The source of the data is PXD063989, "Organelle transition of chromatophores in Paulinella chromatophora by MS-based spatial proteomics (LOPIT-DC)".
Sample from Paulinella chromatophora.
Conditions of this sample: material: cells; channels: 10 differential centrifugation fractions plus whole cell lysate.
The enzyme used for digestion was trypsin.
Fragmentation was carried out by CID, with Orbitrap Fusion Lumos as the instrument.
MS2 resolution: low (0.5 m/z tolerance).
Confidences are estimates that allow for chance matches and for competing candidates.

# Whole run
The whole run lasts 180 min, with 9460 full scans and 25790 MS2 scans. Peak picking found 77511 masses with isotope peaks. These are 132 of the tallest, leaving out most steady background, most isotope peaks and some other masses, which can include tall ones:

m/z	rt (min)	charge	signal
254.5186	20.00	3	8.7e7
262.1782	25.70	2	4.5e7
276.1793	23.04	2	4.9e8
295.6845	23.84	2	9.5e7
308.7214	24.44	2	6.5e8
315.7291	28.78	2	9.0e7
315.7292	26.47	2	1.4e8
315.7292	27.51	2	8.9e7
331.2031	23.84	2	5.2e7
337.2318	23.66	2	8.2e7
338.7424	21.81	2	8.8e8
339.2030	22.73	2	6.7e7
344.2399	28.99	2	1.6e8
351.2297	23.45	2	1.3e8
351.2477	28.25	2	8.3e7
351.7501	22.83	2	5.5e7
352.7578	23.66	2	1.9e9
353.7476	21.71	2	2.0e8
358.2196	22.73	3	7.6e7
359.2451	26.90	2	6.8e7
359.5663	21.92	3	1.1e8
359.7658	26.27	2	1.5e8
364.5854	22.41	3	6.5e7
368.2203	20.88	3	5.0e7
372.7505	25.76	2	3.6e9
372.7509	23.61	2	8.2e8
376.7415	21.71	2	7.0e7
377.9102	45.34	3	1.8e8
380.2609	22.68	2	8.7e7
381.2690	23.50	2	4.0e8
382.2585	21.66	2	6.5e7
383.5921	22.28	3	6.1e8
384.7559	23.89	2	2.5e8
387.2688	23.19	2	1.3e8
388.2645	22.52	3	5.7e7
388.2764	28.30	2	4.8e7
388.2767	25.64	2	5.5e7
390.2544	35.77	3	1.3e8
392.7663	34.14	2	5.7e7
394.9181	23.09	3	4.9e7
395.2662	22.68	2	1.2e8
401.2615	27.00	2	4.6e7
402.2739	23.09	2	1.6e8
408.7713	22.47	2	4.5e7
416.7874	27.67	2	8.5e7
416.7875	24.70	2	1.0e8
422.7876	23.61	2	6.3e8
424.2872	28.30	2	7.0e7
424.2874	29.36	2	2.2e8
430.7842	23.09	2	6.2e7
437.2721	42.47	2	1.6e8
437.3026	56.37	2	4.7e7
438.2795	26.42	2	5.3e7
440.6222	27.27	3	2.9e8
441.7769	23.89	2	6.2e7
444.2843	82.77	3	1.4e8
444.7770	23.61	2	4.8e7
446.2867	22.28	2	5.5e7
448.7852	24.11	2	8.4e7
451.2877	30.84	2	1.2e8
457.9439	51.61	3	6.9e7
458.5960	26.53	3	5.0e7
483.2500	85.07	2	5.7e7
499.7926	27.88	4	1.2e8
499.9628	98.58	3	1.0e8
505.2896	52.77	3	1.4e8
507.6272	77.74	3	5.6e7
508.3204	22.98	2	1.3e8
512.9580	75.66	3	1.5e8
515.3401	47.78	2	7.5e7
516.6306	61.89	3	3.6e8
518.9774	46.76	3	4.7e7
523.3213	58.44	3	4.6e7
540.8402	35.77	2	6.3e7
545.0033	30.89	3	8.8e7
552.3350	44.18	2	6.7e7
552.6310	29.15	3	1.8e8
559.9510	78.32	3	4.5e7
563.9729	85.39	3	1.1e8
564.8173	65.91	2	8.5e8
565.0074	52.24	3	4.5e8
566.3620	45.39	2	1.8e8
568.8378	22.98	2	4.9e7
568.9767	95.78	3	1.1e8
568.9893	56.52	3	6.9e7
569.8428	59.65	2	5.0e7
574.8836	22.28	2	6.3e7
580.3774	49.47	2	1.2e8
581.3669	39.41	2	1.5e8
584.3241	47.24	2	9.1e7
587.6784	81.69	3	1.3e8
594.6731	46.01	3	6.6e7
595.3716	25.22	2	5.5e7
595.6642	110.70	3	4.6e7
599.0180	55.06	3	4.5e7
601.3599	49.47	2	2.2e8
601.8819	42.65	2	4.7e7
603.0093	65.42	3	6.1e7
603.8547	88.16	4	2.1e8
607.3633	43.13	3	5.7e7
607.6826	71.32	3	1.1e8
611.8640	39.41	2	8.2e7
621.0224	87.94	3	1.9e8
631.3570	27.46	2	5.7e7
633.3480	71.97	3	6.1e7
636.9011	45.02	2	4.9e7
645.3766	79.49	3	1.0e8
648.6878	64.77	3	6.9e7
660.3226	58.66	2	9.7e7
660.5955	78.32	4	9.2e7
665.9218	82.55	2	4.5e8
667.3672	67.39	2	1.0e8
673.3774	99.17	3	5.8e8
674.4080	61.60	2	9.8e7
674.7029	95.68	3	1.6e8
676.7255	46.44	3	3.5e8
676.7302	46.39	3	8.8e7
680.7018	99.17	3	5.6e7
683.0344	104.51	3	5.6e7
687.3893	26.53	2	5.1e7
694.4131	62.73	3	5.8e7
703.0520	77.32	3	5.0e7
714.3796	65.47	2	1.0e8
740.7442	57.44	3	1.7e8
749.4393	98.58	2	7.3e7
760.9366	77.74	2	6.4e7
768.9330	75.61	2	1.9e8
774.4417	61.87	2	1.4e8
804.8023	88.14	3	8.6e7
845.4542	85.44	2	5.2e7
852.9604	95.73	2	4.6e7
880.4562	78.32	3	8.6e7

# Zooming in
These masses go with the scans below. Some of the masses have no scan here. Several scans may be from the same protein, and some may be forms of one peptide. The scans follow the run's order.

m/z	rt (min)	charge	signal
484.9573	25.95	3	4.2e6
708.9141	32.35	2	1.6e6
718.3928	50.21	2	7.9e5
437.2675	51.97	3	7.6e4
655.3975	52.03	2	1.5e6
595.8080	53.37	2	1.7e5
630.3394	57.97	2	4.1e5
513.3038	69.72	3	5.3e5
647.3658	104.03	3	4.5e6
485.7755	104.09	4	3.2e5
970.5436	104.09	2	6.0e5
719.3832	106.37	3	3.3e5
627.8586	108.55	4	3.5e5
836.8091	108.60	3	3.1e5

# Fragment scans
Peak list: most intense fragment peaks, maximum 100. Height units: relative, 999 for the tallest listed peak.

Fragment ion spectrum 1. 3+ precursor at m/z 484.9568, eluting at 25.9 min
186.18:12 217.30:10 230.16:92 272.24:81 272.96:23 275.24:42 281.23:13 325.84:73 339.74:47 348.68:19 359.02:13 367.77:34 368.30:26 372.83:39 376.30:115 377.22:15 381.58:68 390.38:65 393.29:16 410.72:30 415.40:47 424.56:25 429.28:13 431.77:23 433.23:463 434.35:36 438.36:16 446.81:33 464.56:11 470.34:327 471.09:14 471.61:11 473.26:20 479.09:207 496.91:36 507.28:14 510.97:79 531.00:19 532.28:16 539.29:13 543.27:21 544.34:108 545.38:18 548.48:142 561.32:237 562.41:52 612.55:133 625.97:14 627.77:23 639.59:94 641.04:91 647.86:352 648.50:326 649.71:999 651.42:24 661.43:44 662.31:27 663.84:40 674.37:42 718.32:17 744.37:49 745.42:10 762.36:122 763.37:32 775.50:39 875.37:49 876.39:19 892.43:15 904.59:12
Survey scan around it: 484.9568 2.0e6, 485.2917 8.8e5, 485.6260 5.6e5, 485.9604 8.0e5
Putative peptide: [TMT6plex]-YRETIQGK[TMT6plex] 99%
Source protein: Large ribosomal subunit protein uL5c (rpl5, B1X4Z6, Paulinella chromatophora)
Matched peaks: 275.24 b2^2+; 339.74 b3^2+; 376.30 y1; 377.22 y1 isotope; 390.38 b4^2+; 433.23 y2; 434.35 y2 isotope; 446.81 b5^2+; 479.09 precursor-H2O^3+; 510.97 b6^2+; 544.34 y3-NH3; 545.38 y3-NH3 isotope; 561.32 y3; 562.41 y3 isotope; 674.37 y4; 762.36 b4-NH3; 763.37 b4-NH3 isotope; 775.50 y5

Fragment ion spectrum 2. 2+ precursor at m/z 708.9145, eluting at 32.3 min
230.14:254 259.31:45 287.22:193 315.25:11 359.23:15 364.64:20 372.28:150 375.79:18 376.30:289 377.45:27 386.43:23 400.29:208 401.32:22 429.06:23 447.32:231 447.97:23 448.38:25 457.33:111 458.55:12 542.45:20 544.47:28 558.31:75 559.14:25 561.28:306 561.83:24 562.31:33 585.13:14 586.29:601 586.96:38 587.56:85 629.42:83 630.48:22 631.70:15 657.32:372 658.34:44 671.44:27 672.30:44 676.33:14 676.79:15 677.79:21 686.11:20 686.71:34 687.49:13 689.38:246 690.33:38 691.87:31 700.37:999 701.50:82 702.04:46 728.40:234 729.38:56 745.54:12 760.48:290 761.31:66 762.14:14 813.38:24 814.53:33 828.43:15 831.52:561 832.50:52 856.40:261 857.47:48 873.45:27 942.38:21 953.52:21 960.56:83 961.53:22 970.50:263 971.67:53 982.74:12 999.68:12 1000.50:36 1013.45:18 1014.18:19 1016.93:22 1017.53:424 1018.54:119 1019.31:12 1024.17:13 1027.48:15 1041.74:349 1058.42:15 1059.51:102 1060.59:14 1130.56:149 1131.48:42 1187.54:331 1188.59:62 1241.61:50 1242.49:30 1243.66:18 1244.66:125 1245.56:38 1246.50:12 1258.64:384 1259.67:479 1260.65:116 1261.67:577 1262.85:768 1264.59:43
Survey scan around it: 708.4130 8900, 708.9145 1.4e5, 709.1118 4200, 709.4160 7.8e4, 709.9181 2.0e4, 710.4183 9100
Putative peptide: [TMT6plex]-GLGEAAQNAK[TMT6plex] 99%
Source protein: Large ribosomal subunit protein uL5c (rpl5, B1X4Z6, Paulinella chromatophora)
Matched peaks: 259.31 a1; 287.22 b1; 372.28 a2; 376.30 y1; 377.45 y1 isotope; 400.29 b2; 401.32 b2 isotope; 447.32 y2; 457.33 b3; 558.31 a4; 561.28 y3; 586.29 b4; 629.42 a5; 657.32 b5; 658.34 b5 isotope; 671.44 y4-H2O; 672.30 y4-NH3; 689.38 y4; 690.33 y4 isotope; 728.40 b6; 729.38 b6 isotope; 760.48 y5; 761.31 y5 isotope; 814.53 y6-NH3; 831.52 y6; 832.50 y6 isotope; 856.40 b7; 857.47 b7 isotope; 953.52 b8-NH3; 960.56 y7; 961.53 y7 isotope; 970.50 b8; 971.67 b8 isotope; 1000.50 y8-NH3; 1017.53 y8; 1018.54 y8 isotope; 1041.74 b9; 1130.56 y9; 1131.48 y9 isotope

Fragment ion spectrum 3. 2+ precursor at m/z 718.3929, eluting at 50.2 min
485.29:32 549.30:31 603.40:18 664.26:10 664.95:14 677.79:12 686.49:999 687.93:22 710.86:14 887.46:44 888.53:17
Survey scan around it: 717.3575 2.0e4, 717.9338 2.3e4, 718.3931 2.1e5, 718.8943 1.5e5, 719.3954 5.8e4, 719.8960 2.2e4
Putative peptide: [TMT6plex]-GM[Oxidation]DITIVTNAR 60%
Source protein: Large ribosomal subunit protein uL5c (rpl5, B1X4Z6, Paulinella chromatophora), if the peptide is right
Matched peaks: 549.30 b3; 887.46 y8; 888.53 y8 isotope

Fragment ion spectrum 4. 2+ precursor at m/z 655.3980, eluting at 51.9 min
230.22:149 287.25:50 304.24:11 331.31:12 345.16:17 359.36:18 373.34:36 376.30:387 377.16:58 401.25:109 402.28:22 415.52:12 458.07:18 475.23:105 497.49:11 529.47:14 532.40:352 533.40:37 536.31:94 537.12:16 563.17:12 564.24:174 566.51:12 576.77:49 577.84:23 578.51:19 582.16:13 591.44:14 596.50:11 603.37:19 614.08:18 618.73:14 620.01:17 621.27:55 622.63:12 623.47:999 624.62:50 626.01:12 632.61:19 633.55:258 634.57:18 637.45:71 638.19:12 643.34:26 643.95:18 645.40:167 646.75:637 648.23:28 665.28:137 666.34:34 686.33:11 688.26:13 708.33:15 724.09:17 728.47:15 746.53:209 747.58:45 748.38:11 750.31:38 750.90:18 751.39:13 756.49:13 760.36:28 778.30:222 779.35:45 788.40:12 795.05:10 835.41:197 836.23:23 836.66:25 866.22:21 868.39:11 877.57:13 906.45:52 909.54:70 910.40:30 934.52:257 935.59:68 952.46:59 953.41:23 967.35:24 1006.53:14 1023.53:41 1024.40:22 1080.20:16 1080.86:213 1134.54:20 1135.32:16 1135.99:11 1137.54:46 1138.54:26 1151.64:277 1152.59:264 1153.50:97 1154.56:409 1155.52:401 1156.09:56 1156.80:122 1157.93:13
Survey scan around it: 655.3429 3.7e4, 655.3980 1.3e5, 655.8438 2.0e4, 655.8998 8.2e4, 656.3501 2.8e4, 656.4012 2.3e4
Putative peptide: [TMT6plex]-GNYTLGVK[TMT6plex] 99%
Source protein: Large ribosomal subunit protein uL5c (rpl5, B1X4Z6, Paulinella chromatophora)
Matched peaks: 287.25 b1; 373.34 a2; 376.30 y1; 377.16 y1 isotope; 401.25 b2; 402.28 b2 isotope; 475.23 y2; 532.40 y3; 533.40 y3 isotope; 536.31 a3; 564.24 b3; 645.40 y4; 646.75 precursor-H2O^2+; 648.23 b4-NH3; 665.28 b4; 666.34 b4 isotope; 746.53 y5; 747.58 y5 isotope; 760.36 b5-H2O; 778.30 b5; 779.35 b5 isotope; 835.41 b6; 836.23 b6 isotope; 906.45 a7; 909.54 y6; 910.40 y6 isotope; 934.52 b7; 935.59 b7 isotope; 1023.53 y7; 1024.40 y7 isotope

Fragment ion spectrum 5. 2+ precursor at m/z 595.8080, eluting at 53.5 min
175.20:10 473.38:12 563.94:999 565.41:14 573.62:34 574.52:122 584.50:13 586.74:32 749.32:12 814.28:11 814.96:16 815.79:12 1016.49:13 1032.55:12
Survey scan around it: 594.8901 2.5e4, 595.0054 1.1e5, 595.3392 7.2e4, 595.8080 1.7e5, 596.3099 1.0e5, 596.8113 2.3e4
Putative peptide: [TMT6plex]-M[Oxidation]YSFLER 45%
Source protein: Large ribosomal subunit protein uL5c (rpl5, B1X4Z6, Paulinella chromatophora), if the peptide is right
Matched peaks: 563.94 y4; 586.74 precursor-H2O^2+; 1016.49 b6

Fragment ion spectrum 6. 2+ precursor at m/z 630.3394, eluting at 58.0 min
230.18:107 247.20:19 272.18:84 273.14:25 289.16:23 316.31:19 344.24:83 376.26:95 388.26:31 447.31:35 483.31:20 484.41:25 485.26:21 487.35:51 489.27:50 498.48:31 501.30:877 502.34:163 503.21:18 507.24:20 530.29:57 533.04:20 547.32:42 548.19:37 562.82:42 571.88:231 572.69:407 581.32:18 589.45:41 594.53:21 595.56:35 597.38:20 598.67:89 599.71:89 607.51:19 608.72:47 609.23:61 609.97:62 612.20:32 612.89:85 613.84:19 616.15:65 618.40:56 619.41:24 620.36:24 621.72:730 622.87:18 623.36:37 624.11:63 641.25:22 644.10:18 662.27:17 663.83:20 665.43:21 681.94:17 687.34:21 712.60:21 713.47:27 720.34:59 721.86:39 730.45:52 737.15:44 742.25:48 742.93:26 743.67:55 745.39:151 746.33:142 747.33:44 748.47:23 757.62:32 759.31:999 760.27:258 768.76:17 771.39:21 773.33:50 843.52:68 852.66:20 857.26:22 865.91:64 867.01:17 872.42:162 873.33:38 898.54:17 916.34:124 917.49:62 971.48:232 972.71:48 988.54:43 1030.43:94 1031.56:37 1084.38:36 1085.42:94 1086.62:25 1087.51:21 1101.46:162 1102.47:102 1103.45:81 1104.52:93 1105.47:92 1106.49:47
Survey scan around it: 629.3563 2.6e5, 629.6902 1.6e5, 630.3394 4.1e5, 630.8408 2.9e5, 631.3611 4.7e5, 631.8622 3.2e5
Putative peptide: [TMT6plex]-NWNDLVNR 95%
Source protein: Dihydrolipoamide acetyltransferase component of pyruvate dehydrogenase complex (odhB, B1X5B8, Paulinella chromatophora)
Matched peaks: 272.18 y2-NH3; 289.16 y2; 344.24 b1; 388.26 y3; 483.31 y4-H2O; 501.30 y4; 530.29 b2; 621.72 precursor-H2O^2+; 730.45 y6; 742.25 b4-NH3; 759.31 b4; 760.27 b4 isotope; 872.42 b5; 873.33 b5 isotope; 916.34 y7; 917.49 y7 isotope; 971.48 b6; 1085.42 b7; 1086.62 b7 isotope

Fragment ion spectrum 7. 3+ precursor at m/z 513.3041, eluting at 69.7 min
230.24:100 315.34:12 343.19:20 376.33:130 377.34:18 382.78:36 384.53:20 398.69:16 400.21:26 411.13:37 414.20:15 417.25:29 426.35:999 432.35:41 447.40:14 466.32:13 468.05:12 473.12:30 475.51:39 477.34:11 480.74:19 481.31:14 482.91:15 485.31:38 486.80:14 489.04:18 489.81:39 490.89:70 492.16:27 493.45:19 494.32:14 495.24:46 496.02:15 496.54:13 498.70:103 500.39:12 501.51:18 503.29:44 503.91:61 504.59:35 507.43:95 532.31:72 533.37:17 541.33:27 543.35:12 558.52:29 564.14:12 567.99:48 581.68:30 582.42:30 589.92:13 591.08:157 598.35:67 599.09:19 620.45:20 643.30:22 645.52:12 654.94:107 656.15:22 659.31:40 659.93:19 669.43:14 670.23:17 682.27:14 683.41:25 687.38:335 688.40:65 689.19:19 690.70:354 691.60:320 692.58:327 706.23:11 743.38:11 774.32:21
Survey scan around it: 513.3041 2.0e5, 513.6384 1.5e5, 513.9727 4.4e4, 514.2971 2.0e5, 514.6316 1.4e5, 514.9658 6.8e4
Putative peptide: unidentified

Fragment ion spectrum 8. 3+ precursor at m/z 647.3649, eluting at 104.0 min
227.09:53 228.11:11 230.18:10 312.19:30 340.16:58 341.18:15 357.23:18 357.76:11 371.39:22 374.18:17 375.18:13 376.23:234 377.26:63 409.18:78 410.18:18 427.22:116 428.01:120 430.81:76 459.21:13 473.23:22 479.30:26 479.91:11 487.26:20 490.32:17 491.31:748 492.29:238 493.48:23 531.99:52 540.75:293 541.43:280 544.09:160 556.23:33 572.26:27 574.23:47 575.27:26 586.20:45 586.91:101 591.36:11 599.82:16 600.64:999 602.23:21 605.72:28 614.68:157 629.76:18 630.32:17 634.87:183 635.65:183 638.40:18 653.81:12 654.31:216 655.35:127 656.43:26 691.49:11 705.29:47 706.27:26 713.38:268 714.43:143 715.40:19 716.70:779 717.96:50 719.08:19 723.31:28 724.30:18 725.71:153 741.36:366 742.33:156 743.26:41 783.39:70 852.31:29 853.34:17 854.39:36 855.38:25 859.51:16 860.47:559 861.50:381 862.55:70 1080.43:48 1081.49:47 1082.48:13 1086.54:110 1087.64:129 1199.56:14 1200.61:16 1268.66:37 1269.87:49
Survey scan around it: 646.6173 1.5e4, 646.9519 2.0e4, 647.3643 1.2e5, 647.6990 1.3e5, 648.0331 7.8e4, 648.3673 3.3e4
Putative peptide: [TMT6plex]-EQIIFPEISYDK[TMT6plex] 99%
Source protein: Large ribosomal subunit protein uL5c (rpl5, B1X4Z6, Paulinella chromatophora)
Matched peaks: 376.23 y1; 377.26 y1 isotope; 428.01 y5^2+; 473.23 y2-H2O; 479.30 b6^2+; 487.26 b2; 491.31 y2; 540.75 y7^2+; 544.09 b7^2+; 572.26 a3; 600.64 b8^2+; 614.68 y8^2+; 634.87 b9-H2O^2+; 654.31 y3; 713.38 b4; 714.43 b4 isotope; 716.70 b10-H2O^2+; 723.31 y4-H2O; 725.71 b10^2+; 741.36 y4; 742.33 y4 isotope; 854.39 y5; 855.38 y5 isotope; 860.47 b5; 861.50 b5 isotope; 1080.43 y7; 1086.54 b7; 1268.66 b9-H2O

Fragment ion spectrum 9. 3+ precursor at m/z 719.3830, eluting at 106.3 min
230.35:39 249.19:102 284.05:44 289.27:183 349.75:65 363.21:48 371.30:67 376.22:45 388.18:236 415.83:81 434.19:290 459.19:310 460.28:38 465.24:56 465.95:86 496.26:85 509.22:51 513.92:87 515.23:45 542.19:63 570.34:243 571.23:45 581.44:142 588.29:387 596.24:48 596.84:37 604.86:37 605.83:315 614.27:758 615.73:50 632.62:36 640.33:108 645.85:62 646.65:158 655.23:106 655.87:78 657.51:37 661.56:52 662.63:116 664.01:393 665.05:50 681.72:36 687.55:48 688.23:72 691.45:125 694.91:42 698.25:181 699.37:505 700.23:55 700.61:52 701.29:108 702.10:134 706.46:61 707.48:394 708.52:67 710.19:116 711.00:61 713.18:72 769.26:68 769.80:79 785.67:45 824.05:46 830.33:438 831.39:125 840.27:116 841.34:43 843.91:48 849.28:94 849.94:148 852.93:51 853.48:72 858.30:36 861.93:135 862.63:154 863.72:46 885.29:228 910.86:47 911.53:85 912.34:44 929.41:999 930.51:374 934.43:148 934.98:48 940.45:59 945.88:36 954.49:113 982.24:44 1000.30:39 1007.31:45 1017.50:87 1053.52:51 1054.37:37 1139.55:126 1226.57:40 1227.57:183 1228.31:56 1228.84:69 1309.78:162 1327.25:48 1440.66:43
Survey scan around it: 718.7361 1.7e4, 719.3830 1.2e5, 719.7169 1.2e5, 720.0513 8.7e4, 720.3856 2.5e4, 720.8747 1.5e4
Putative peptide: TFGQPGEIVPLSTLQEAVNR 99%
Source protein: Dihydrolipoamide acetyltransferase component of pyruvate dehydrogenase complex (odhB, B1X5B8, Paulinella chromatophora)
Matched peaks: 249.19 b2; 289.27 y2; 388.18 y3; 434.19 b4; 459.19 y4; 460.28 y4 isotope; 465.95 y8^2+; 509.22 y9^2+; 513.92 b10^2+; 570.34 b11^2+ or y5-H2O; 588.29 y5 or b6; 614.27 y11^2+ or b12^2+; 664.01 y12^2+; 698.25 y6-H2O; 699.37 b7-H2O or y6-NH3; 830.33 b8; 831.39 b8 isotope; 849.28 b16^2+; 861.93 y16^2+; 885.29 b17^2+; 929.41 b9; 930.51 y8; 934.43 b18^2+; 954.49 y18^2+; 1017.50 y9; 1139.55 b11; 1226.57 b12; 1227.57 y11; 1440.66 b14

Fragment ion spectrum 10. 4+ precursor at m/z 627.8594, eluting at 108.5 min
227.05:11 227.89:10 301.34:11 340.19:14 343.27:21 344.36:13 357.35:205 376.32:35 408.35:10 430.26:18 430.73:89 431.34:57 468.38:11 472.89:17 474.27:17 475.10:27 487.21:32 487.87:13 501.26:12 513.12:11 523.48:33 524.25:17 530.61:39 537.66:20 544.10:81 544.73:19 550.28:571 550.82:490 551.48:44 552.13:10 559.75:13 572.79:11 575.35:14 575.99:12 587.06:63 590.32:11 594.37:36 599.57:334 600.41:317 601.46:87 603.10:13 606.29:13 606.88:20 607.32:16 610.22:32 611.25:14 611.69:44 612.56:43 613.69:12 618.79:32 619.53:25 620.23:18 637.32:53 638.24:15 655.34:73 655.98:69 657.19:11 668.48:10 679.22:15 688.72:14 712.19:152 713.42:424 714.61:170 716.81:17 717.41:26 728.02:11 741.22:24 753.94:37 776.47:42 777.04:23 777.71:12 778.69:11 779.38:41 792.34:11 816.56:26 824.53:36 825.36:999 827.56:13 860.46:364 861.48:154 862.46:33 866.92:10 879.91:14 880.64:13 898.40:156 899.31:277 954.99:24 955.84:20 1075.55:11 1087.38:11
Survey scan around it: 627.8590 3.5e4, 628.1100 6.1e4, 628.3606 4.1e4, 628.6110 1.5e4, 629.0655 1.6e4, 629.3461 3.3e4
Compared with scan 8, the neutral mass is about 568.34 Da heavier. Recurring here: scan 8's b2, b4, b5 and b7^2+. Moved by the same mass, divided by the ion's charge: scan 8's y5^2+ to 712.19 (y10^2+ here), y7^2+ to 825.36 (y12^2+ here), y8^2+ to 898.40 (y13^2+ here).
Putative peptide: [TMT6plex]-EQIIFPEISYDK[TMT6plex]IDAIR 99%
Source protein: Large ribosomal subunit protein uL5c (rpl5, B1X4Z6, Paulinella chromatophora)
Matched peaks: 357.35 b4^2+; 430.73 b5^2+; 487.21 b2; 544.10 b7^2+; 550.28 y12^3+; 599.57 y13^3+; 655.34 y9^2+; 712.19 y10^2+; 713.42 b4; 714.61 b4 isotope; 776.47 y11^2+; 825.36 y12^2+; 860.46 b5; 861.48 b5 isotope; 898.40 y13^2+; 954.99 y14^2+

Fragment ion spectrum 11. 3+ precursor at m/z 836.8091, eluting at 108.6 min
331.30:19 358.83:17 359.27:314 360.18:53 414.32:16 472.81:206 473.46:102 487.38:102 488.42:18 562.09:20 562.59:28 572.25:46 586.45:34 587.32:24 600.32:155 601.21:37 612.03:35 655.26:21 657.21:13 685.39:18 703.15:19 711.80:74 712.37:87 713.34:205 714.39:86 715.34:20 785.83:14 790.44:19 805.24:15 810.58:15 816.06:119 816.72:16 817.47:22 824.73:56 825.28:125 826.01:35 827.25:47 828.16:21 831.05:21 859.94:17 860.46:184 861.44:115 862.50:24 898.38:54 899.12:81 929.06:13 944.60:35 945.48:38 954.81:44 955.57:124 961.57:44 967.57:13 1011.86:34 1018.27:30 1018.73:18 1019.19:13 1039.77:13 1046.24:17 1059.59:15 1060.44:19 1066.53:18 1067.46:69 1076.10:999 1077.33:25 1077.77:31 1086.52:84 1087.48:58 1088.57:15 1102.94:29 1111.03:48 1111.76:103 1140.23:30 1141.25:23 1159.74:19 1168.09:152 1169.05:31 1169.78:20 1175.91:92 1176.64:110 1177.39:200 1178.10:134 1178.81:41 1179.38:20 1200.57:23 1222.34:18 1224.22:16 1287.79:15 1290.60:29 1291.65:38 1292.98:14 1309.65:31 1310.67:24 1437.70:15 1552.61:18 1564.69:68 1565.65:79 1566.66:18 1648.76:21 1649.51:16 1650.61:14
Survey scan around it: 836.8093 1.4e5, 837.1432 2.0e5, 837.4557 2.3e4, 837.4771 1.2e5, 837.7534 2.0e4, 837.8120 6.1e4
Same neutral mass as scan 10, at another charge and at about the same time. Recurring here: scan 10's b2, b4, b5, y9^2+, y10^2+, y12^2+ and y13^2+.
Putative peptide: [TMT6plex]-EQIIFPEISYDK[TMT6plex]IDAIR 99%
Source protein: Large ribosomal subunit protein uL5c (rpl5, B1X4Z6, Paulinella chromatophora)
Matched peaks: 359.27 y3 or b1; 472.81 y6^2+; 487.38 b2; 488.42 b2 isotope; 572.25 a3; 600.32 b3 or b8^2+; 612.03 y8^2+; 655.26 y9^2+; 712.37 y10^2+; 713.34 b4; 714.39 b4 isotope; 816.06 y12-H2O^2+; 825.28 y12^2+; 860.46 b5; 861.44 b5 isotope; 898.38 y13^2+; 944.60 y6; 961.57 b12^2+; 1011.86 y15^2+; 1018.27 b13^2+; 1086.52 b7; 1087.48 b7 isotope; 1111.03 b15^2+; 1168.09 b16^2+; 1291.65 y9-H2O; 1309.65 y9; 1310.67 y9 isotope; 1564.69 b11; 1565.65 b11 isotope; 1648.76 y12

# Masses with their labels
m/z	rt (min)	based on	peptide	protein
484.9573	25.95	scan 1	[TMT6plex]-YRETIQGK[TMT6plex]	rpl5
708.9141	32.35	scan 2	[TMT6plex]-GLGEAAQNAK[TMT6plex]	rpl5
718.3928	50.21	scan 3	[TMT6plex]-GM[Oxidation]DITIVTNAR (uncertain)	rpl5, if the peptide is right
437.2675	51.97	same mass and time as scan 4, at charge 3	[TMT6plex]-GNYTLGVK[TMT6plex]	rpl5
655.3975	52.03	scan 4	[TMT6plex]-GNYTLGVK[TMT6plex]	rpl5
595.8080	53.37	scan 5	[TMT6plex]-M[Oxidation]YSFLER (only a guess)	rpl5, if the peptide is right
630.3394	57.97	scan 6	[TMT6plex]-NWNDLVNR	odhB
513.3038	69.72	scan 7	unassigned	-
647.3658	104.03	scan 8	[TMT6plex]-EQIIFPEISYDK[TMT6plex]	rpl5
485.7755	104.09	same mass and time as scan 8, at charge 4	[TMT6plex]-EQIIFPEISYDK[TMT6plex]	rpl5
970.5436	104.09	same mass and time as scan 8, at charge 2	[TMT6plex]-EQIIFPEISYDK[TMT6plex]	rpl5
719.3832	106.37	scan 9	TFGQPGEIVPLSTLQEAVNR	odhB
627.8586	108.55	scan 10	[TMT6plex]-EQIIFPEISYDK[TMT6plex]IDAIR	rpl5
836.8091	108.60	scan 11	[TMT6plex]-EQIIFPEISYDK[TMT6plex]IDAIR	rpl5

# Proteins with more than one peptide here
- Scans 1, 2, 4, 8, 10 and 11: 5 peptides of Large ribosomal subunit protein uL5c (rpl5, B1X4Z6, Paulinella chromatophora). These scans cover residues 7-14, 38-47 and 125-149 of its 179 residues. Scans 3 and 5 may belong here too.
- Scans 6 and 9: 2 peptides of Dihydrolipoamide acetyltransferase component of pyruvate dehydrogenase complex (odhB, B1X5B8, Paulinella chromatophora). These scans cover residues 215-234 and 335-342 of its 442 residues.